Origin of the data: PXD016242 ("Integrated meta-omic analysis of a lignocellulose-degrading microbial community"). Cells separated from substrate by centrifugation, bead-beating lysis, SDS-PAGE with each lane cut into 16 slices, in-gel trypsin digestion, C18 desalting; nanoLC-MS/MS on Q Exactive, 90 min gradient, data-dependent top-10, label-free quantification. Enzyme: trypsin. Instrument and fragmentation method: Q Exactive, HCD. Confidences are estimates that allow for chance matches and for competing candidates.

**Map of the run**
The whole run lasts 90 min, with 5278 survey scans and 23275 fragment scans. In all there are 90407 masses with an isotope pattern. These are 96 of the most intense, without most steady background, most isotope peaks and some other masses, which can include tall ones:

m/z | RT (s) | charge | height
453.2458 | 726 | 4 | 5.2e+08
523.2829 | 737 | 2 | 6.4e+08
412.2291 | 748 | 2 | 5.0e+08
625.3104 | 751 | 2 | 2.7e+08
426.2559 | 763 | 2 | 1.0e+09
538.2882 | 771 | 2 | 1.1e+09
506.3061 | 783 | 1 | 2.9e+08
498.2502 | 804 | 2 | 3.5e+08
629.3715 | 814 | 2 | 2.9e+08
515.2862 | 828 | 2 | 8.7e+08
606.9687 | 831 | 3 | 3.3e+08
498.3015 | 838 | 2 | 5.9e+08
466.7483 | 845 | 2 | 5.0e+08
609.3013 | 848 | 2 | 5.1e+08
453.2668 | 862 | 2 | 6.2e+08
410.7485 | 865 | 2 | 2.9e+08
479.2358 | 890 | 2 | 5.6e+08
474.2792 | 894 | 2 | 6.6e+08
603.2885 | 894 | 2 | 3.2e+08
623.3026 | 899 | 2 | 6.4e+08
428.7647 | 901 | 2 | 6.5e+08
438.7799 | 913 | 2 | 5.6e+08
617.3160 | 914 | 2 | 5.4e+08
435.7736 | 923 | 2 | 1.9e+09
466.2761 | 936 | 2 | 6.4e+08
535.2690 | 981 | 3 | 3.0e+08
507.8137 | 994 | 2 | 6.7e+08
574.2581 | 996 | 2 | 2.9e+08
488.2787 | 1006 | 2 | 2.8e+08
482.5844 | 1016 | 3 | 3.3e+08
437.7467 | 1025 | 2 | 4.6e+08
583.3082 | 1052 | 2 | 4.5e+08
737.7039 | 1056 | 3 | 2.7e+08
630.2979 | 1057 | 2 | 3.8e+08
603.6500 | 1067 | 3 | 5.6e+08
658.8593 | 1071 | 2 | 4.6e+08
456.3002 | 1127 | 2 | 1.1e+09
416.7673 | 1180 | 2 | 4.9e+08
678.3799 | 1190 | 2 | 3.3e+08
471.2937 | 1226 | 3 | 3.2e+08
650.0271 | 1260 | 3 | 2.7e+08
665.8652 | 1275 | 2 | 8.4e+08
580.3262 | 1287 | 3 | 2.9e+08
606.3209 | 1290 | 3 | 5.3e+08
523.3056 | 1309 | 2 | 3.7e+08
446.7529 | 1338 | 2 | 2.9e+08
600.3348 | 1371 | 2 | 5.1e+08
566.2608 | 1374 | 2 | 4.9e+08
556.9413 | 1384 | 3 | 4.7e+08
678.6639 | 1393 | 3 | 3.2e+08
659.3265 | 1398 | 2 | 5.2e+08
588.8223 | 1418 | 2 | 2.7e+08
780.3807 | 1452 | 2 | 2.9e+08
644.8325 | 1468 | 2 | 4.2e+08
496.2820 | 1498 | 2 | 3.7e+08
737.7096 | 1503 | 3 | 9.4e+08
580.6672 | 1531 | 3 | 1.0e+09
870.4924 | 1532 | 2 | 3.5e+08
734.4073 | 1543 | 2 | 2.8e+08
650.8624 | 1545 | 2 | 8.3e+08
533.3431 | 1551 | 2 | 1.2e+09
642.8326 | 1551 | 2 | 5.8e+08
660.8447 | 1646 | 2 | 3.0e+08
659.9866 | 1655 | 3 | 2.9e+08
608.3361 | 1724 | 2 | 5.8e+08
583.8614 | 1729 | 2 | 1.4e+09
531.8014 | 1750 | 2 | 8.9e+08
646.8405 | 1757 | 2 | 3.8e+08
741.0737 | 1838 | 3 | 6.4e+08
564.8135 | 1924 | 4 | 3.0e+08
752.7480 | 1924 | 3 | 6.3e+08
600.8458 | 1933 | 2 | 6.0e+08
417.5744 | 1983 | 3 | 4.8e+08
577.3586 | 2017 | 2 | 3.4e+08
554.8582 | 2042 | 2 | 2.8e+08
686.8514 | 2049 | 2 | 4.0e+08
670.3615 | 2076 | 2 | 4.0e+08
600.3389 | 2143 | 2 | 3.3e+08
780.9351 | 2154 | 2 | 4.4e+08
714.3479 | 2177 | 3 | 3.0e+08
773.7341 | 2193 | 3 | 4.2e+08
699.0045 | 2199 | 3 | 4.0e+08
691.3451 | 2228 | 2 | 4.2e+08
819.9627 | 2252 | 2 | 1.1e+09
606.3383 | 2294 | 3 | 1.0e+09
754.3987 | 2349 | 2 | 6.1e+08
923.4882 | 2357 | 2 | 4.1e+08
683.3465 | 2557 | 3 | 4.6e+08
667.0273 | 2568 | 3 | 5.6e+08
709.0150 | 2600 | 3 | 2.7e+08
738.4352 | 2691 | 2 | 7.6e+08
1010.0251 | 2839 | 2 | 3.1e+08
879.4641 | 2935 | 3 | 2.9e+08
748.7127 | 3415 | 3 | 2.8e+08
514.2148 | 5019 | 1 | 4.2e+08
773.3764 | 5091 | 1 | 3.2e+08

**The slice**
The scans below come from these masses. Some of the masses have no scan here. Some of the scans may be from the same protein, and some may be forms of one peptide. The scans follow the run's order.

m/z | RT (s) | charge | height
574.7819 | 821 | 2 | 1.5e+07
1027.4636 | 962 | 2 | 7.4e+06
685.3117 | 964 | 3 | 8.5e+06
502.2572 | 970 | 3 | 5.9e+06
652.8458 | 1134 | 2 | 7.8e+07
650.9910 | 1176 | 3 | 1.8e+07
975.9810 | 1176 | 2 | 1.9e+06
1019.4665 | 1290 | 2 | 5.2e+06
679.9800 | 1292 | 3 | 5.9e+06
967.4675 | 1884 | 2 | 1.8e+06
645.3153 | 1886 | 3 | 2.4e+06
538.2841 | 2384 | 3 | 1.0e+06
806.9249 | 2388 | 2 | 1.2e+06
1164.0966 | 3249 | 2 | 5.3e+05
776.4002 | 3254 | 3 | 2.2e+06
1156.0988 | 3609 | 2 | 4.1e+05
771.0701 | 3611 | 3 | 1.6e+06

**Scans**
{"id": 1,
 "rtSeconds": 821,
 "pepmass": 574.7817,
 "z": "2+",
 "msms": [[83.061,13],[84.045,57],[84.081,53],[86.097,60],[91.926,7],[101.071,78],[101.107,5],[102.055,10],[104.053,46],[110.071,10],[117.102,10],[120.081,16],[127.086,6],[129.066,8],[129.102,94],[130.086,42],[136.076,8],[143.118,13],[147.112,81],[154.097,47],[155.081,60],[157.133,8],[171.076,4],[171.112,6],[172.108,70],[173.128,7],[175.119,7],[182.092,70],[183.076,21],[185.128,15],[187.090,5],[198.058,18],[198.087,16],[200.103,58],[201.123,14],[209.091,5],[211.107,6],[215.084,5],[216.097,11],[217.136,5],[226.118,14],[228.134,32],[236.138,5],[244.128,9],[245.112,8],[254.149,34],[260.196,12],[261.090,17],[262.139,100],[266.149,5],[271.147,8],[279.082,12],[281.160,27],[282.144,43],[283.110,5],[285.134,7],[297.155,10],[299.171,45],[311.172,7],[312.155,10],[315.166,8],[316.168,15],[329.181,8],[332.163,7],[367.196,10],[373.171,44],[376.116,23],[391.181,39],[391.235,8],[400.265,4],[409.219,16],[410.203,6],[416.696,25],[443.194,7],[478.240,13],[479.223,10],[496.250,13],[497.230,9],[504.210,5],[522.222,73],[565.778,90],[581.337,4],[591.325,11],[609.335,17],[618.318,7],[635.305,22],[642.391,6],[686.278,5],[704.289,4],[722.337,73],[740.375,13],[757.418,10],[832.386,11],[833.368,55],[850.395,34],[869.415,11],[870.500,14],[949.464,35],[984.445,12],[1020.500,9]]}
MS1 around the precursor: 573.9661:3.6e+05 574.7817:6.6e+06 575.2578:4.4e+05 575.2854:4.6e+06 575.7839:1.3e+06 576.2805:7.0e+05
Peak labels: 147.112: y1, 262.139: y2, 391.181: y3, 522.222: y4, 635.305: y5, 722.337: y6, 850.395: y7, 949.464: y8, 1020.500: y9, 200.103: b2, 299.171: b3, 129.102: y1-H2O, 130.086: y1-NH3, 244.128: y2-H2O, 245.112: y2-NH3, 373.171: y3-H2O, 504.210: y4-H2O, 832.386: y7-H2O, 833.368: y7-NH3, 416.696: y7-H2O++, 182.092: b2-H2O, 183.076: b2-NH3, 281.160: b3-H2O, 282.144: b3-NH3, 409.219: b4-H2O, 410.203: b4-NH3, 496.250: b5-H2O, 497.230: b5-NH3, 609.335: b6-H2O, 740.375: b7-H2O, 869.415: b8-H2O, 984.445: b9-H2O, 101.071: a1, 172.108: a2, 565.778: parent-H2O++, 143.118: int. AV-CO, 171.112: int. AV, 173.128: int. SI-CO, 198.087: int. QS-H2O, 201.123: int. SI, 216.097: int. QS, 228.134: int. VQ, 261.090: int. ME, 297.155: int. VQS-H2O, 311.172: int. QSI-H2O, 315.166: int. VQS, 329.181: int. QSI, 332.163: int. SIM, 376.116: int. MED, 84.045: imm E-H2O, 84.081: imm K-NH3, 86.097: imm L/I, 101.107: imm K, 102.055: imm E, 104.053: imm M
Candidate: QAVQSIMEDK, high, 99%
Source protein: Phosphoribosylamine--glycine ligase (purD, A3DEU8, Acetivibrio thermocellus)

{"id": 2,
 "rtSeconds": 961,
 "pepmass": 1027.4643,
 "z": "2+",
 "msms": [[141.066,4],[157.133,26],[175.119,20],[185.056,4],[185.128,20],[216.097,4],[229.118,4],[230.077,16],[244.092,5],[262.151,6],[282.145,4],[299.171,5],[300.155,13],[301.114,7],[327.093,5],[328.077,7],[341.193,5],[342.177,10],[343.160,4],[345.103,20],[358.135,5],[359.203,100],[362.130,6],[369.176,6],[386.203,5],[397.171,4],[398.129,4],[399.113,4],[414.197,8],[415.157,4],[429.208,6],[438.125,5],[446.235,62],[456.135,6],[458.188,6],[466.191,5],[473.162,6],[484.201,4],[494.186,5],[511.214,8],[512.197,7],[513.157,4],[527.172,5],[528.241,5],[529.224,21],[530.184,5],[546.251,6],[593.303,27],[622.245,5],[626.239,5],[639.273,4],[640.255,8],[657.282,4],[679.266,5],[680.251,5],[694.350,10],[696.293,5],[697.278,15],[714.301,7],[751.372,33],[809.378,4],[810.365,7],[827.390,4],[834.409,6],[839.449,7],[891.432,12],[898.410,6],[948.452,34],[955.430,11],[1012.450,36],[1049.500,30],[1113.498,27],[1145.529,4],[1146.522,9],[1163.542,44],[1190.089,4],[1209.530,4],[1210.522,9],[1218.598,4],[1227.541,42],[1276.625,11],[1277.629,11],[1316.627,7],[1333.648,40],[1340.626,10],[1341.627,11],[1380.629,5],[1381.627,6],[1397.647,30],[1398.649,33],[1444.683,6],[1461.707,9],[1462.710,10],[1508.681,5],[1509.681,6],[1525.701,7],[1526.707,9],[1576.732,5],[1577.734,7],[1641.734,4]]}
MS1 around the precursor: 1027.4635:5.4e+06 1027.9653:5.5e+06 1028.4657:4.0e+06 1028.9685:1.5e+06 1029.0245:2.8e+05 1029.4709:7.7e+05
Peak labels: 175.119: y1, 262.151: y2, 359.203: y3, 446.235: y4, 593.303: y5, 694.350: y6, 751.372: y7, 898.410: y8, 955.430: y9, 1012.450: y10, 1113.498: y11, 1227.541: y12, 1340.626: y13, 1397.647: y14, 1525.701: y15, 185.128: b2, 300.155: b3, 414.197: b4, 529.224: b5, 657.282: b6, 714.301: b7, 827.390: b8, 341.193: y3-H2O, 342.177: y3-NH3, 429.208: y4-NH3, 834.409: y8-CH4SO, 891.432: y9-CH4SO, 948.452: y10-CH4SO, 1049.500: y11-CH4SO, 1163.542: y12-CH4SO, 1209.530: y12-H2O, 1210.522: y12-NH3, 1276.625: y13-CH4SO, 1333.648: y14-CH4SO, 1380.629: y14-NH3, 1461.707: y15-CH4SO, 1508.681: y15-NH3, 1576.732: y16-CH4SO, 282.145: b3-H2O, 397.171: b4-NH3, 511.214: b5-H2O, 512.197: b5-NH3, 639.273: b6-H2O, 640.255: b6-NH3, 696.293: b7-H2O, 697.278: b7-NH3, 809.378: b8-H2O, 810.365: b8-NH3, 157.133: a2, 386.203: a4, 216.097: int. NT, 229.118: int. LD, 230.077: int. DN, 244.092: int. DQ, 299.171: int. QGL, 301.114: int. DQG, 343.160: int. LDN, 345.103: int. DND, 358.135: int. NDQ, 415.157: int. NDQG, 458.188: int. LDND, 473.162: int. DNDQ, 1277.629: y13-CH4SO M+1, 1341.627: y13 M+1, 1381.627: y14-NH3 M+1, 1398.649: y14 M+1, 1462.710: y15-CH4SO M+1, 1509.681: y15-NH3 M+1, 1526.707: y15 M+1, 1577.734: y16-CH4SO M+1
Candidate: ALDNDQGLNTGGM[Oxidation]GTFSPSR, high, 99%
Source protein: Phosphoribosylamine--glycine ligase (purD, A3DEU8, Acetivibrio thermocellus)

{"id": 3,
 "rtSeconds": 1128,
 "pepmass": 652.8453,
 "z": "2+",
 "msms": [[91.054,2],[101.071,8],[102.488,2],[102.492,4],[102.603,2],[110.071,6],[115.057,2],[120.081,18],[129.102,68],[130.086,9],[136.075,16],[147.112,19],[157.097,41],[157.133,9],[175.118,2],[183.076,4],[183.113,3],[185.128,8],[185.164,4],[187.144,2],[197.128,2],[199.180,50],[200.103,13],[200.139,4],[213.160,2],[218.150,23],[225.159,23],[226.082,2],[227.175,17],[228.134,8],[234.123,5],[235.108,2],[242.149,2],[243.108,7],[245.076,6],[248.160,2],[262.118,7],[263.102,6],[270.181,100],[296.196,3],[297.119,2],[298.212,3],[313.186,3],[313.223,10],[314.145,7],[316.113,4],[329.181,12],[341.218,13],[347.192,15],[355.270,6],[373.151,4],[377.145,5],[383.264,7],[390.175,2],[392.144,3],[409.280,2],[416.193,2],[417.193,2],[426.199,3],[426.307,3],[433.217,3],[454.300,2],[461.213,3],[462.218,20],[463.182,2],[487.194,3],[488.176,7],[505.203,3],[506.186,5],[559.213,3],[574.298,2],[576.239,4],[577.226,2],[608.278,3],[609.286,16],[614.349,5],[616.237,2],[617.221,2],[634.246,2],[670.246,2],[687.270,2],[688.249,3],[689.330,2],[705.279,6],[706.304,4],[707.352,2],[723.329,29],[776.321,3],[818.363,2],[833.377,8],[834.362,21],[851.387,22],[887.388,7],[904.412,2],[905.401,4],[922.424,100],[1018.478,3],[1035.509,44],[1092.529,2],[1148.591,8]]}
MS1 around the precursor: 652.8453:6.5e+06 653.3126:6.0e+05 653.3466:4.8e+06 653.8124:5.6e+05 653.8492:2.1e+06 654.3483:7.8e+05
Peak labels: 147.112: y1, 218.150: y2, 347.192: y3, 462.218: y4, 609.286: y5, 723.329: y6, 851.387: y7, 426.199: y7++, 922.424: y8, 1035.509: y9, 1148.591: y10, 157.097: b2, 270.181: b3, 383.264: b4, 454.300: b5, 130.086: y1-NH3, 200.139: y2-H2O, 329.181: y3-H2O, 706.304: y6-NH3, 833.377: y7-H2O, 834.362: y7-NH3, 417.193: y7-H2O++, 904.412: y8-H2O, 905.401: y8-NH3, 1018.478: y9-NH3, 129.102: a2, 355.270: a4, 426.307: a5, 157.133: int. IA-CO, 185.128: int. IA, 185.164: int. VI-CO, 199.180: int. II-CO, 200.103: int. AQ, 213.160: int. VI, 227.175: int. II, 234.123: int. NF-CO, 235.108: int. FD-CO, 243.108: int. QN, 245.076: int. DE, 262.118: int. NF, 263.102: int. FD, 298.212: int. IIA, 313.186: int. IAQ, 314.145: int. AQN, 316.113: int. DEA, 377.145: int. NFD, 390.175: int. QNF, 392.144: int. FDE, 461.213: int. AQNF, 463.182: int. FDEA, 505.203: int. QNFD, 506.186: int. NFDE, 101.071: imm Q, 120.081: imm F
Candidate: GVIIAQNFDEAK, high, 99%
Source protein: Phosphoribosylamine--glycine ligase (purD, A3DEU8, Acetivibrio thermocellus)

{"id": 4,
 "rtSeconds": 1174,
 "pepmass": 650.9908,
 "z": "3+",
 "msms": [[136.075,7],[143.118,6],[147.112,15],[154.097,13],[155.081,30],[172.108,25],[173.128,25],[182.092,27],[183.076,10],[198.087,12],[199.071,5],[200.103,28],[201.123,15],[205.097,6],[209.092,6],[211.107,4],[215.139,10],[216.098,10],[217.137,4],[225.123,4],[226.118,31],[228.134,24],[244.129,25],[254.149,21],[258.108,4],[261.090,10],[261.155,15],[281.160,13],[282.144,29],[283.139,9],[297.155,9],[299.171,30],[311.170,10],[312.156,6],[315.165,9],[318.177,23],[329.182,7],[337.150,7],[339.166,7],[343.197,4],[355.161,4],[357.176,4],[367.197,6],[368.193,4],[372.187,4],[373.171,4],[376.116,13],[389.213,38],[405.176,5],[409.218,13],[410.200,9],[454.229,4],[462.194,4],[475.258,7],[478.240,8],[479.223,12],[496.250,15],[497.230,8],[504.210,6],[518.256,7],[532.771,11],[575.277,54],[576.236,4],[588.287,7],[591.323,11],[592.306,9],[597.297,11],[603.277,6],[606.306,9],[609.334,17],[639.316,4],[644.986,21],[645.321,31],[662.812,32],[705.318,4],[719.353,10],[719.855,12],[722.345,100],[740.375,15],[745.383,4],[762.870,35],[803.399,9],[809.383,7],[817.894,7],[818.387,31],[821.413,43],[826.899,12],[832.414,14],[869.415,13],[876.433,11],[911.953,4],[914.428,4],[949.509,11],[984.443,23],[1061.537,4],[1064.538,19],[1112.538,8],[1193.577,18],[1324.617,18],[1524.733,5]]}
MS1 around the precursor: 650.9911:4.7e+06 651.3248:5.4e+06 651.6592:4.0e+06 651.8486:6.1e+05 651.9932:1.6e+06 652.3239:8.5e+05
Against scan 1, this peptide measures about 802.40 Da heavier. Shared peaks include scan 1's b2, b3 and y1. Shifted by that mass: scan 1's y2 to 1064.538 (y10 here), y3 to 1193.577 (y11 here), y4 to 1324.617 (y12 here), y6 to 1524.733 (y14 here).
Peak labels: 147.112: y1, 261.155: y2, 318.177: y3, 389.213: y4, 518.256: y5, 575.277: y6, 722.345: y7, 821.413: y8, 949.509: y9, 475.258: y9++, 1064.538: y10, 532.771: y10++, 1193.577: y11, 597.297: y11++, 1324.617: y12, 662.812: y12++, 719.353: y13++, 1524.733: y14, 762.870: y14++, 826.899: y15++, 876.433: y16++, 911.953: y17++, 200.103: b2, 299.171: b3, 244.129: y2-NH3, 372.187: y4-NH3, 705.318: y7-NH3, 803.399: y8-H2O, 588.287: y11-H2O++, 817.894: y15-H2O++, 818.387: y15-NH3++, 182.092: b2-H2O, 183.076: b2-NH3, 281.160: b3-H2O, 282.144: b3-NH3, 409.218: b4-H2O, 410.200: b4-NH3, 496.250: b5-H2O, 497.230: b5-NH3, 609.334: b6-H2O, 740.375: b7-H2O, 869.415: b8-H2O, 984.443: b9-H2O, 1112.538: b10-H2O, 606.306: b11-H2O++, 172.108: a2, 644.986: parent-H2O+++, 645.321: parent-NH3+++, 173.128: int. SI-CO, 198.087: int. QS-H2O, 201.123: int. SI, 205.097: int. FG, 216.098: int. QS, 228.134: int. VQ, 258.108: int. GEA, 261.090: int. ME, 297.155: int. VQS-H2O, 311.170: int. QSI-H2O, 315.165: int. VQS, 329.182: int. QSI, 343.197: int. DKV, 355.161: int. EDK-H2O, 373.171: int. EDK, 376.116: int. MED, 405.176: int. FGEA, 504.210: int. MEDK, 719.855: y13++ M+1
Candidate: QAVQSIMEDKVFGEAGNK, high, 99%
Source protein: Phosphoribosylamine--glycine ligase (purD, A3DEU8, Acetivibrio thermocellus)

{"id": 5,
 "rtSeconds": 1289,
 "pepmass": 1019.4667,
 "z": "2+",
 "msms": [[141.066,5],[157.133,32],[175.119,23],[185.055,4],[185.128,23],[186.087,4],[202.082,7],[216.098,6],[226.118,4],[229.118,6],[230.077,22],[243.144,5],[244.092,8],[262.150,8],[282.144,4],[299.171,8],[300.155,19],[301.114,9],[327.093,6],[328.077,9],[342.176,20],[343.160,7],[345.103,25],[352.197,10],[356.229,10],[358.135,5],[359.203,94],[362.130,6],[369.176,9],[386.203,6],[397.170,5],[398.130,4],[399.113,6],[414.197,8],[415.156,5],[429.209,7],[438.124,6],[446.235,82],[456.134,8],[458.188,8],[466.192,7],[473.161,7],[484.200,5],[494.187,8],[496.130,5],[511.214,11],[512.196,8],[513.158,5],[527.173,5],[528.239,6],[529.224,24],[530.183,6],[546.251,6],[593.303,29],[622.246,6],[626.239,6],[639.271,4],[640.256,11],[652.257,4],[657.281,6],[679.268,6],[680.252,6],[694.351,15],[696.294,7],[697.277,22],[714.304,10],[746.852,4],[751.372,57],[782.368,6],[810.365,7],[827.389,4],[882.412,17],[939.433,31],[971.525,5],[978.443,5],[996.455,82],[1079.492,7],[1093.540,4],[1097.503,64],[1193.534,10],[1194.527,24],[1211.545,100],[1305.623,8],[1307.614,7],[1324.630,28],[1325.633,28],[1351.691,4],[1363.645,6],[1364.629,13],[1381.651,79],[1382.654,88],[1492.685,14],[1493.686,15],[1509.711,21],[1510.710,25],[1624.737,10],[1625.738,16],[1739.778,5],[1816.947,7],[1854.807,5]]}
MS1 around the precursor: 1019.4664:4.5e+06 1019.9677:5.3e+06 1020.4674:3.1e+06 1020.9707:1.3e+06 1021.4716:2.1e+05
Relative to scan 2, this peptide measures about 16.00 Da lighter. Recurring here: that scan's b8, y1, y2, y3, y4, y5, y6 and y7. Shifted by that mass: that scan's y8 to 882.412, y9 to 939.433, y10 to 996.455, y11 to 1097.503, y12 to 1211.545.
Peak labels: 175.119: y1, 262.150: y2, 359.203: y3, 446.235: y4, 593.303: y5, 694.351: y6, 751.372: y7, 882.412: y8, 939.433: y9, 996.455: y10, 1097.503: y11, 1211.545: y12, 1324.630: y13, 1381.651: y14, 1509.711: y15, 1624.737: y16, 185.128: b2, 300.155: b3, 414.197: b4, 529.224: b5, 657.281: b6, 714.304: b7, 827.389: b8, 342.176: y3-NH3, 429.209: y4-NH3, 978.443: y10-H2O, 1079.492: y11-H2O, 1193.534: y12-H2O, 1194.527: y12-NH3, 1363.645: y14-H2O, 1364.629: y14-NH3, 1492.685: y15-NH3, 282.144: b3-H2O, 397.170: b4-NH3, 511.214: b5-H2O, 512.196: b5-NH3, 639.271: b6-H2O, 640.256: b6-NH3, 696.294: b7-H2O, 697.277: b7-NH3, 810.365: b8-NH3, 157.133: a2, 386.203: a4, 186.087: int. QG, 202.082: int. DN-CO, 216.098: int. NT, 229.118: int. LD, 230.077: int. DN, 244.092: int. DQ, 299.171: int. QGL, 301.114: int. DQG, 343.160: int. LDN, 345.103: int. DND, 358.135: int. NDQ, 415.156: int. NDQG, 458.188: int. LDND, 473.161: int. DNDQ, 1325.633: y13 M+1, 1382.654: y14 M+1, 1493.686: y15-NH3 M+1, 1510.710: y15 M+1, 1625.738: y16 M+1
Candidate: ALDNDQGLNTGGMGTFSPSR, high, 99%
Source protein: Phosphoribosylamine--glycine ligase (purD, A3DEU8, Acetivibrio thermocellus)

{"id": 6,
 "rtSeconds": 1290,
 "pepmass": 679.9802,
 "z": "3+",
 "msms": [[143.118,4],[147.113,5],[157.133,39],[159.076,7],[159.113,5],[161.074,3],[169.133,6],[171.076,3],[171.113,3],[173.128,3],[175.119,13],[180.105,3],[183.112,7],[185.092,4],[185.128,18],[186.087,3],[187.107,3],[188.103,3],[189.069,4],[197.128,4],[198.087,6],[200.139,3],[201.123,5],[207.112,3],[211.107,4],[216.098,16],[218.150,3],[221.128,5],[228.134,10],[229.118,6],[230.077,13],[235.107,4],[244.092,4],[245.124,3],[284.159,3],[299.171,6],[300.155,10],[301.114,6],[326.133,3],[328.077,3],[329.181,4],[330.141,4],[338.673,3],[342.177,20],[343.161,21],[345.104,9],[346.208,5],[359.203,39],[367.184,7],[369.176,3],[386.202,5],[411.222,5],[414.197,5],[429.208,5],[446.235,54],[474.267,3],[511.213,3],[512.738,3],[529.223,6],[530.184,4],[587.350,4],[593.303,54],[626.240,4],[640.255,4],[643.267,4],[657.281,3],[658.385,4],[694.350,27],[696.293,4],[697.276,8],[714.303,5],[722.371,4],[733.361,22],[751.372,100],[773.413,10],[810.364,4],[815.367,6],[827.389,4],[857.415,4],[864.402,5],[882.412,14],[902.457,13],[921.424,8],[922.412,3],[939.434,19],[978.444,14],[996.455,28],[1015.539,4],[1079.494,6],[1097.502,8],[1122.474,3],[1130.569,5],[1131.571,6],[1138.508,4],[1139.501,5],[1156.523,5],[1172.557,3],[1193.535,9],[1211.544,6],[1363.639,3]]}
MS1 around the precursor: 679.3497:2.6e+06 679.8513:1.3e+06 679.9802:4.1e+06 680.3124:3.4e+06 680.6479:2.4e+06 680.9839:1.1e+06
The same neutral mass as scan 5, in a different charge state and at about the same time. Shared peaks include scan 5's y5, y6, y7, y8, y9, y10, y11 and y12.
Peak labels: 175.119: y1, 359.203: y3, 180.105: y3++, 446.235: y4, 593.303: y5, 694.350: y6, 751.372: y7, 882.412: y8, 939.434: y9, 996.455: y10, 1097.502: y11, 1211.544: y12, 185.128: b2, 300.155: b3, 414.197: b4, 529.223: b5, 657.281: b6, 714.303: b7, 827.389: b8, 1156.523: b12, 245.124: y2-NH3, 342.177: y3-NH3, 429.208: y4-NH3, 338.673: y6-H2O++, 733.361: y7-H2O, 367.184: y7-H2O++, 864.402: y8-H2O, 921.424: y9-H2O, 922.412: y9-NH3, 978.444: y10-H2O, 1079.494: y11-H2O, 1193.535: y12-H2O, 1363.639: y14-H2O, 511.213: b5-H2O, 640.255: b6-NH3, 696.293: b7-H2O, 697.276: b7-NH3, 810.364: b8-NH3, 1138.508: b12-H2O, 1139.501: b12-NH3, 157.133: a2, 386.202: a4, 143.118: int. GL-CO, 159.076: int. TG, 161.074: int. GM-CO, 171.113: int. GL, 185.092: int. SP, 186.087: int. QG, 188.103: int. NT-CO, 189.069: int. GM, 198.087: int. NT-H2O, 200.139: int. LN-CO, 201.123: int. LD-CO, 207.112: int. FS-CO, 216.098: int. NT, 228.134: int. LN, 229.118: int. LD, 230.077: int. DN, 235.107: int. FS, 244.092: int. DQ, 299.171: int. QGL, 301.114: int. DQG, 329.181: int. LNT, 330.141: int. NTGG, 343.161: int. LDN, 345.104: int. DND
Candidate: ALDNDQGLNTGGMGTFSPSR, high, 99%
Source protein: Phosphoribosylamine--glycine ligase (purD, A3DEU8, Acetivibrio thermocellus)

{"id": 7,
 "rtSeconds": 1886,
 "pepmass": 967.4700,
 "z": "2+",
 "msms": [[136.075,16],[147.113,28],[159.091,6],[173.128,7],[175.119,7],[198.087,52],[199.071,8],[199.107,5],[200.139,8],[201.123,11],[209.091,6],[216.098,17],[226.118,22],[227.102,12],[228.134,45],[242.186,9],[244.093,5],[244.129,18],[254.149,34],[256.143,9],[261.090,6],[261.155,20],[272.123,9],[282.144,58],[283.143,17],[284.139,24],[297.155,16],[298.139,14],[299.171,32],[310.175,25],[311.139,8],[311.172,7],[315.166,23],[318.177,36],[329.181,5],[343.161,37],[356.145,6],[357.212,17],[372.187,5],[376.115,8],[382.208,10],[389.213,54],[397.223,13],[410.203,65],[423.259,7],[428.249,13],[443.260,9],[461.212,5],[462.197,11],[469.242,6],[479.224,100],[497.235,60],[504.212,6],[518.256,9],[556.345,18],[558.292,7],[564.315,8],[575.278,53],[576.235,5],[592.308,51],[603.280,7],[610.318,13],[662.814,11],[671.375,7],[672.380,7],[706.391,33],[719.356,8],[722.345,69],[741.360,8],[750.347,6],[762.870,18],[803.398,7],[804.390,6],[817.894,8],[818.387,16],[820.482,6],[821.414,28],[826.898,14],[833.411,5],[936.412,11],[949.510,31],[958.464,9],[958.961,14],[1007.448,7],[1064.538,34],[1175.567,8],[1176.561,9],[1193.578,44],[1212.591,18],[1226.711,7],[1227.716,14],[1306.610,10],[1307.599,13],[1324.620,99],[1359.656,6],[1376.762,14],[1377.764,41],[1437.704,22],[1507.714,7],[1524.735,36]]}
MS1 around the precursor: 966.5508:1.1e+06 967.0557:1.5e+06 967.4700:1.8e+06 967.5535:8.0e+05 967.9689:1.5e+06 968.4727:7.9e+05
Against scan 4, this peptide measures about 17.03 Da lighter. Shared peaks include that scan's y10, y11, y12, y12++, y13++, y14, y14++ and y15++. Shifted by that mass: scan 4's b3 to 282.144.
Peak labels: 147.113: y1, 261.155: y2, 318.177: y3, 389.213: y4, 518.256: y5, 575.278: y6, 722.345: y7, 821.414: y8, 949.510: y9, 1064.538: y10, 1193.578: y11, 1324.620: y12, 662.814: y12++, 1437.704: y13, 719.356: y13++, 1524.735: y14, 762.870: y14++, 826.898: y15++, 282.144: b3, 410.203: b4, 497.235: b5, 610.318: b6, 741.360: b7, 1212.591: b11, 1359.656: b12, 244.129: y2-NH3, 372.187: y4-NH3, 803.398: y8-H2O, 804.390: y8-NH3, 1175.567: y11-H2O, 1176.561: y11-NH3, 1306.610: y12-H2O, 1307.599: y12-NH3, 1507.714: y14-NH3, 817.894: y15-H2O++, 818.387: y15-NH3++, 479.224: b5-H2O, 592.308: b6-H2O, 254.149: a3, 382.208: a4, 469.242: a5, 958.464: parent-H2O++, 958.961: parent-NH3++, 173.128: int. SI-CO, 198.087: int. QS-H2O, 200.139: int. VQ-CO, 201.123: int. SI, 216.098: int. QS, 228.134: int. VQ, 261.090: int. ME, 297.155: int. VQS-H2O, 299.171: int. AVQ, 311.172: int. QSI-H2O, 315.166: int. VQS, 329.181: int. QSI, 376.115: int. MED, 428.249: int. VQSI, 504.212: int. MEDK
Candidate: [Gln->pyro-Glu]-QAVQSIMEDKVFGEAGNK, high, 99%
Source protein: Phosphoribosylamine--glycine ligase (purD, A3DEU8, Acetivibrio thermocellus)

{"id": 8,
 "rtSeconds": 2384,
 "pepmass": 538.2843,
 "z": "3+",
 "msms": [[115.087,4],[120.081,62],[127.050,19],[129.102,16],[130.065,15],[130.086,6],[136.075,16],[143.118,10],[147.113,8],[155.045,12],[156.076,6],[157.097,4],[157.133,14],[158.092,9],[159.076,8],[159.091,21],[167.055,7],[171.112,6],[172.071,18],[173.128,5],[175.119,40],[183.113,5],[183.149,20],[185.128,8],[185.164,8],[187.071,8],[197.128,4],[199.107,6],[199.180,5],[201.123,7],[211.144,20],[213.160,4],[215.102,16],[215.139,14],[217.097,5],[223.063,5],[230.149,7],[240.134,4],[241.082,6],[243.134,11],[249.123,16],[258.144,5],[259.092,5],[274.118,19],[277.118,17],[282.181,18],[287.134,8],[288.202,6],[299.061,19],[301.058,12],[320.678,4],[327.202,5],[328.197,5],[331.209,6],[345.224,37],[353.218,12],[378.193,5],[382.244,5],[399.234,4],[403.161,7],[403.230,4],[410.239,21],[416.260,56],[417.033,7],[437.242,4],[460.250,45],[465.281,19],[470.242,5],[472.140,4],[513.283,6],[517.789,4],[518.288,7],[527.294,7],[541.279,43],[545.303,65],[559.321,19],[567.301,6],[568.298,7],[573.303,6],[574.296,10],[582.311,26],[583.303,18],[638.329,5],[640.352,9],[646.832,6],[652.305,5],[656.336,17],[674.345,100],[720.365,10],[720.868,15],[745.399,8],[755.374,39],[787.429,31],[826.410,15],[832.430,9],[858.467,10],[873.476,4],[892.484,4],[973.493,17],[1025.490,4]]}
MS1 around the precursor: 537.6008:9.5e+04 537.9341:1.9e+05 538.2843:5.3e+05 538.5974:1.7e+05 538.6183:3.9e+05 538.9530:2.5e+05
Peak labels: 175.119: y1, 288.202: y2, 345.224: y3, 416.260: y4, 545.303: y5, 674.345: y6, 787.429: y7, 858.467: y8, 973.493: y9, 211.144: b2, 282.181: b3, 353.218: b4, 410.239: b5, 541.279: b6, 640.352: b7, 755.374: b8, 826.410: b9, 158.092: y1-NH3, 328.197: y3-NH3, 399.234: y4-NH3, 527.294: y5-H2O, 656.336: y6-H2O, 183.149: a2, 382.244: a5, 513.283: a6, 143.118: int. GI-CO, 157.133: int. LA-CO, 159.076: int. DA-CO, 171.112: int. GI, 185.128: int. LA, 187.071: int. DA, 215.102: int. VD, 215.139: int. LE-CO, 241.082: int. EE-H2O, 243.134: int. LE, 259.092: int. EE, 403.161: int. GMVD
Candidate: PLAAGMVDALEEAGIR, high, 99%
Source protein: Phosphoribosylamine--glycine ligase (purD, A3DEU8, Acetivibrio thermocellus)

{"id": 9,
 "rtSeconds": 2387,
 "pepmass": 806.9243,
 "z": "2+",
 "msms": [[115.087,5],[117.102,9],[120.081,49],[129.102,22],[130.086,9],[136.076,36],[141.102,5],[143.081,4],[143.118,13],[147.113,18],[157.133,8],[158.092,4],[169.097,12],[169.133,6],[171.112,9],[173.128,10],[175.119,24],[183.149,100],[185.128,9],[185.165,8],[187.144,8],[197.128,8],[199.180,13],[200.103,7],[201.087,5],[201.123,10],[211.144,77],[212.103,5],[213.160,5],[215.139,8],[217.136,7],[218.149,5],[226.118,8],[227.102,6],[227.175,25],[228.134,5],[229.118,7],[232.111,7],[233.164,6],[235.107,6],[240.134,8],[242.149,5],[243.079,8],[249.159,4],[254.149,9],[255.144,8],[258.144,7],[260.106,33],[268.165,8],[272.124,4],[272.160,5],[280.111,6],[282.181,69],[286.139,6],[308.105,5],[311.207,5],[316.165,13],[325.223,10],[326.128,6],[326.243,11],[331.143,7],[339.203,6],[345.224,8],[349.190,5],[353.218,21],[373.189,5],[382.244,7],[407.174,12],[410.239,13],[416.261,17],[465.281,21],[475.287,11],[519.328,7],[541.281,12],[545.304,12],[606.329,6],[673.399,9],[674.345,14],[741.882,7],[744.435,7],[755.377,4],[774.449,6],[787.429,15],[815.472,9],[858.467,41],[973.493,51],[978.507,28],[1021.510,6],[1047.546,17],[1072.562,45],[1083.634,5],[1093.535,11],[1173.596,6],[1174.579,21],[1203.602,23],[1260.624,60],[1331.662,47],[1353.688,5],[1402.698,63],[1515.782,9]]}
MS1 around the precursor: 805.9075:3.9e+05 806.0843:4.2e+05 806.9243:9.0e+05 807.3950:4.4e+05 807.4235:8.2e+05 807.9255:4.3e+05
Same neutral mass as scan 8, at another charge and at about the same time. Shared peaks include that scan's y1, y3, y4, y5, y6, y7, y8 and y9.
Peak labels: 175.119: y1, 345.224: y3, 416.261: y4, 545.304: y5, 674.345: y6, 787.429: y7, 858.467: y8, 973.493: y9, 1072.562: y10, 1203.602: y11, 1260.624: y12, 1331.662: y13, 1402.698: y14, 1515.782: y15, 211.144: b2, 282.181: b3, 353.218: b4, 410.239: b5, 541.281: b6, 755.377: b8, 158.092: y1-NH3, 183.149: a2, 325.223: a4, 382.244: a5, 115.087: int. AA-CO, 143.081: int. AA, 143.118: int. GI-CO, 157.133: int. LA-CO, 171.112: int. GI, 185.128: int. LA, 200.103: int. AAG, 201.087: int. EA, 242.149: int. AGI, 260.106: int. AGM, 286.139: int. VDA, 331.143: int. AAGM
Candidate: PLAAGMVDALEEAGIR, high, 99%
Source protein: Phosphoribosylamine--glycine ligase (purD, A3DEU8, Acetivibrio thermocellus)

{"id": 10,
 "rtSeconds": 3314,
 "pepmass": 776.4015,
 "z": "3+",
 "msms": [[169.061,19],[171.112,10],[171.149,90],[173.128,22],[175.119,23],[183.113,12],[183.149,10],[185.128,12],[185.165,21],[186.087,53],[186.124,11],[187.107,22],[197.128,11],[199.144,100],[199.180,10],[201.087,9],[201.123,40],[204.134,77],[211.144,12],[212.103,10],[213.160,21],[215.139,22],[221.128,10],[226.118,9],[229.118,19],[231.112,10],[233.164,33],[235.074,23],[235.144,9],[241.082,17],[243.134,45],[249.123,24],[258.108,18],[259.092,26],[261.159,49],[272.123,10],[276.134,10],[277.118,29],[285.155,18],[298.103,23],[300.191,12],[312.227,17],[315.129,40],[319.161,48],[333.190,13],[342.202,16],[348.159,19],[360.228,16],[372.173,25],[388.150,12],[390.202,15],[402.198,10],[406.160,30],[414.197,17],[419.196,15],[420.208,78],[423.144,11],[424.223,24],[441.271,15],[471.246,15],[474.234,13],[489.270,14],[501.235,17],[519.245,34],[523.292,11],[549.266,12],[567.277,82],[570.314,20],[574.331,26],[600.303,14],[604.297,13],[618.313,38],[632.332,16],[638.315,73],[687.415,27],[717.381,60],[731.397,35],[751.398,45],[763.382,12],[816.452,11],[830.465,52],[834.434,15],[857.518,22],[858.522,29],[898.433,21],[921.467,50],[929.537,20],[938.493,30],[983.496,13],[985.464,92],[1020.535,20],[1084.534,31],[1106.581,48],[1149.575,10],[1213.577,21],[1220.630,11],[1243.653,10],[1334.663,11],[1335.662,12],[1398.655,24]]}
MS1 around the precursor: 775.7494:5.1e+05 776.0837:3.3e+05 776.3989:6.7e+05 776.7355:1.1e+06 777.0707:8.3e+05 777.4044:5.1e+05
Peak labels: 204.134: y2, 319.161: y3, 420.208: y4, 567.277: y5, 638.315: y6, 751.398: y7, 898.433: y8, 985.464: y9, 1084.534: y10, 1213.577: y11, 1398.655: y13, 199.144: b2, 312.227: b3, 441.271: b4, 570.314: b5, 717.381: b6, 830.465: b7, 929.537: b8, 1243.653: b11, 186.124: y2-H2O, 187.107: y2-NH3, 402.198: y4-H2O, 549.266: y5-H2O, 834.434: y8-CH4SO, 921.467: y9-CH4SO, 1020.535: y10-CH4SO, 1149.575: y11-CH4SO, 1334.663: y13-CH4SO, 171.149: a2, 285.155: int. VGQ, 315.129: int. GQE, 342.202: int. VIE, 348.159: int. SM[Oxidation]L, 360.228: int. FLV, 372.173: int. IEE, 388.150: int. EEF-H2O, 390.202: int. EFL, 406.160: int. EEF, 414.197: int. VGQE, 419.196: int. SM[Oxidation]LA, 471.246: int. VIEE, 489.270: int. EFLV, 519.245: int. IEEF, 1335.662: y13-CH4SO M+1
Candidate: VVIEEFLVGQEVSM[Oxidation]LAFTDGK, high, 99%
Source protein: Phosphoribosylamine--glycine ligase (purD, A3DEU8, Acetivibrio thermocellus)

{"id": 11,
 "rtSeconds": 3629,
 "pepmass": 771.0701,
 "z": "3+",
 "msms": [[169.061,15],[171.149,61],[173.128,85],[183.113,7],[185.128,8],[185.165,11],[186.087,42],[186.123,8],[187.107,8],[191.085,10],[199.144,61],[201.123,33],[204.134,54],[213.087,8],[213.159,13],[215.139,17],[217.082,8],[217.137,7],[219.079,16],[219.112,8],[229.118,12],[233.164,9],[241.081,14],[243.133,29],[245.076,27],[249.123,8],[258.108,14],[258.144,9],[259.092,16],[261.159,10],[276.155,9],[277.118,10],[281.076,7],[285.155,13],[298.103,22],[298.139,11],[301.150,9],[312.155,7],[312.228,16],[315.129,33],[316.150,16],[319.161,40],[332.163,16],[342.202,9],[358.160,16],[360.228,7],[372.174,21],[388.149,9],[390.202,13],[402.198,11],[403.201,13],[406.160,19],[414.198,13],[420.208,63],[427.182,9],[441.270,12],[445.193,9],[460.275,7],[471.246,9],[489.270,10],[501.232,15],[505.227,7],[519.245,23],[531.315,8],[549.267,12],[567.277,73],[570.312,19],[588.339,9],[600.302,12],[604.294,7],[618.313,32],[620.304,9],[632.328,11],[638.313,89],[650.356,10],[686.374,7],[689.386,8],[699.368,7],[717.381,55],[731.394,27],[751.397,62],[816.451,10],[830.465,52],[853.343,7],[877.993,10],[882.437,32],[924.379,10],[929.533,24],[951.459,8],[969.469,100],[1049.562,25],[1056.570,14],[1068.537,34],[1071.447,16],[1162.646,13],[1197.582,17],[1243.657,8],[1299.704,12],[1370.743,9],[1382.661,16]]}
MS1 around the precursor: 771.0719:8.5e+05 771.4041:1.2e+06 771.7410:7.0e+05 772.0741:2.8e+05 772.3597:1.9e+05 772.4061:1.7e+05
Compared with scan 10, this peptide measures about 15.99 Da lighter. Recurring here: scan 10's b8, b11, y2, y3, y4, y5, y6 and y7. Shifted by that mass: scan 10's y8 to 882.437, y9 to 969.469, y10 to 1068.537, y11 to 1197.582, y13 to 1382.661.
Peak labels: 204.134: y2, 319.161: y3, 420.208: y4, 567.277: y5, 638.313: y6, 751.397: y7, 882.437: y8, 969.469: y9, 1068.537: y10, 1197.582: y11, 1382.661: y13, 199.144: b2, 312.228: b3, 441.270: b4, 570.312: b5, 717.381: b6, 830.465: b7, 929.533: b8, 1243.657: b11, 186.123: y2-H2O, 187.107: y2-NH3, 301.150: y3-H2O, 402.198: y4-H2O, 549.267: y5-H2O, 620.304: y6-H2O, 951.459: y9-H2O, 699.368: b6-H2O, 171.149: a2, 689.386: a6, 185.128: int. LA, 185.165: int. VI-CO, 186.087: int. GQ, 191.085: int. SM-CO, 201.123: int. EV-CO, 213.159: int. VI, 215.139: int. IE-CO, 217.082: int. TD, 219.079: int. SM, 219.112: int. AF, 229.118: int. EV, 233.164: int. FL-CO, 241.081: int. EE-H2O, 243.133: int. IE, 249.123: int. FT, 258.108: int. QE, 259.092: int. EE, 261.159: int. FL, 277.118: int. EF, 285.155: int. VGQ, 298.139: int. EVS-H2O, 315.129: int. GQE, 316.150: int. EVS, 332.163: int. SML, 342.202: int. VIE, 360.228: int. FLV, 372.174: int. IEE, 388.149: int. EEF-H2O, 390.202: int. EFL, 403.201: int. SMLA, 406.160: int. EEF, 414.198: int. VGQE, 471.246: int. VIEE, 489.270: int. EFLV, 519.245: int. IEEF
Candidate: VVIEEFLVGQEVSMLAFTDGK, high, 99%
Source protein: Phosphoribosylamine--glycine ligase (purD, A3DEU8, Acetivibrio thermocellus)

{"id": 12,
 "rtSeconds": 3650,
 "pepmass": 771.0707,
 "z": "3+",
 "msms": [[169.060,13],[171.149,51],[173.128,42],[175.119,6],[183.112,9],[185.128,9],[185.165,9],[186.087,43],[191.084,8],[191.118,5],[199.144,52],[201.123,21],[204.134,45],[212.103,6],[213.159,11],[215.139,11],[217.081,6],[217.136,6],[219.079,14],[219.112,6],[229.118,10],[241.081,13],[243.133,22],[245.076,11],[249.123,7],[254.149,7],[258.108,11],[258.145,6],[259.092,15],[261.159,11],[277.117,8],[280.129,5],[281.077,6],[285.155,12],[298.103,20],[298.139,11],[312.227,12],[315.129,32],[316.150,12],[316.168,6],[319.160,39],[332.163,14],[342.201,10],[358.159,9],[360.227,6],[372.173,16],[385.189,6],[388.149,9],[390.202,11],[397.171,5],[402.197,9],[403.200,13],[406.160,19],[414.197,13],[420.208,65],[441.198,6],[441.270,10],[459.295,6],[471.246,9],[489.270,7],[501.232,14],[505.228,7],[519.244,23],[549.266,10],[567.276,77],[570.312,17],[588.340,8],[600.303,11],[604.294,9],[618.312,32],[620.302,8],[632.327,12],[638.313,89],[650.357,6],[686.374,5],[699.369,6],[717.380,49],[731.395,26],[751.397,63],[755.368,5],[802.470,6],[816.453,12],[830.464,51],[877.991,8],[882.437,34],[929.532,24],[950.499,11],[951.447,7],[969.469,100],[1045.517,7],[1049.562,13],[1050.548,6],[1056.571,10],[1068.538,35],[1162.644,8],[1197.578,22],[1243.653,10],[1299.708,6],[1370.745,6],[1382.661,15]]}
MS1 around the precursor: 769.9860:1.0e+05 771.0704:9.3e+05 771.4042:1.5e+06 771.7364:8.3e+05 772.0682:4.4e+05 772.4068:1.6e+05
Same precursor as scan 11 and at about the same time. Recurring here: scan 11's y5, y6, y7, y8, y9, y10, y11 and y13.
Peak labels: 204.134: y2, 319.160: y3, 420.208: y4, 567.276: y5, 638.313: y6, 751.397: y7, 882.437: y8, 969.469: y9, 1068.538: y10, 1197.578: y11, 1382.661: y13, 199.144: b2, 312.227: b3, 441.270: b4, 570.312: b5, 717.380: b6, 830.464: b7, 929.532: b8, 1243.653: b11, 402.197: y4-H2O, 549.266: y5-H2O, 620.302: y6-H2O, 699.369: b6-H2O, 171.149: a2, 802.470: a7, 185.128: int. LA, 185.165: int. VI-CO, 186.087: int. GQ, 191.084: int. SM-CO, 191.118: int. AF-CO, 201.123: int. EV-CO, 213.159: int. VI, 215.139: int. IE-CO, 217.081: int. TD, 219.079: int. SM, 219.112: int. AF, 229.118: int. EV, 241.081: int. EE-H2O, 243.133: int. IE, 249.123: int. FT, 258.108: int. QE, 259.092: int. EE, 261.159: int. FL, 277.117: int. EF, 285.155: int. VGQ, 298.139: int. EVS-H2O, 315.129: int. GQE, 316.150: int. EVS, 316.168: int. MLA, 332.163: int. SML, 342.201: int. VIE, 360.227: int. FLV, 372.173: int. IEE, 388.149: int. EEF-H2O, 390.202: int. EFL, 403.200: int. SMLA, 406.160: int. EEF, 414.197: int. VGQE, 471.246: int. VIEE, 489.270: int. EFLV, 519.244: int. IEEF
Candidate: VVIEEFLVGQEVSMLAFTDGK, high, 99%
Source protein: Phosphoribosylamine--glycine ligase (purD, A3DEU8, Acetivibrio thermocellus)

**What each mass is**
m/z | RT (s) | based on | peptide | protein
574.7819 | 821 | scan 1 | QAVQSIMEDK | purD
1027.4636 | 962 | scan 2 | ALDNDQGLNTGGM[Oxidation]GTFSPSR | purD
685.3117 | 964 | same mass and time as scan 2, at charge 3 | ALDNDQGLNTGGM[Oxidation]GTFSPSR | purD
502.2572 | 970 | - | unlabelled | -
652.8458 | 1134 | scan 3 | GVIIAQNFDEAK | purD
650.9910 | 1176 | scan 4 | QAVQSIMEDKVFGEAGNK | purD
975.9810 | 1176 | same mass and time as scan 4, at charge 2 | QAVQSIMEDKVFGEAGNK | purD
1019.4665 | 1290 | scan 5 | ALDNDQGLNTGGMGTFSPSR | purD
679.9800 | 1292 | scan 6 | ALDNDQGLNTGGMGTFSPSR | purD
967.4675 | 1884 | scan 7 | [Gln->pyro-Glu]-QAVQSIMEDKVFGEAGNK | purD
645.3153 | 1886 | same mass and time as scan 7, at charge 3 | [Gln->pyro-Glu]-QAVQSIMEDKVFGEAGNK | purD
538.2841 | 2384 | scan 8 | PLAAGMVDALEEAGIR | purD
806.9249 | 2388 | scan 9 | PLAAGMVDALEEAGIR | purD
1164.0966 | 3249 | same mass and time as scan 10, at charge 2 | VVIEEFLVGQEVSM[Oxidation]LAFTDGK | purD
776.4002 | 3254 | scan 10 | VVIEEFLVGQEVSM[Oxidation]LAFTDGK | purD
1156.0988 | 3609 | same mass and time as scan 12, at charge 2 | VVIEEFLVGQEVSMLAFTDGK | purD
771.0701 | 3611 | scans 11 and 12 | VVIEEFLVGQEVSMLAFTDGK | purD

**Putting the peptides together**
- Scans 1, 2, 3, 4, 5, 6, 7, 8, 9, 10, 11 and 12: 6 peptides of Phosphoribosylamine--glycine ligase (purD, A3DEU8, Acetivibrio thermocellus). These scans cover residues 73-88, 152-202 and 216-235 of its 419 residues.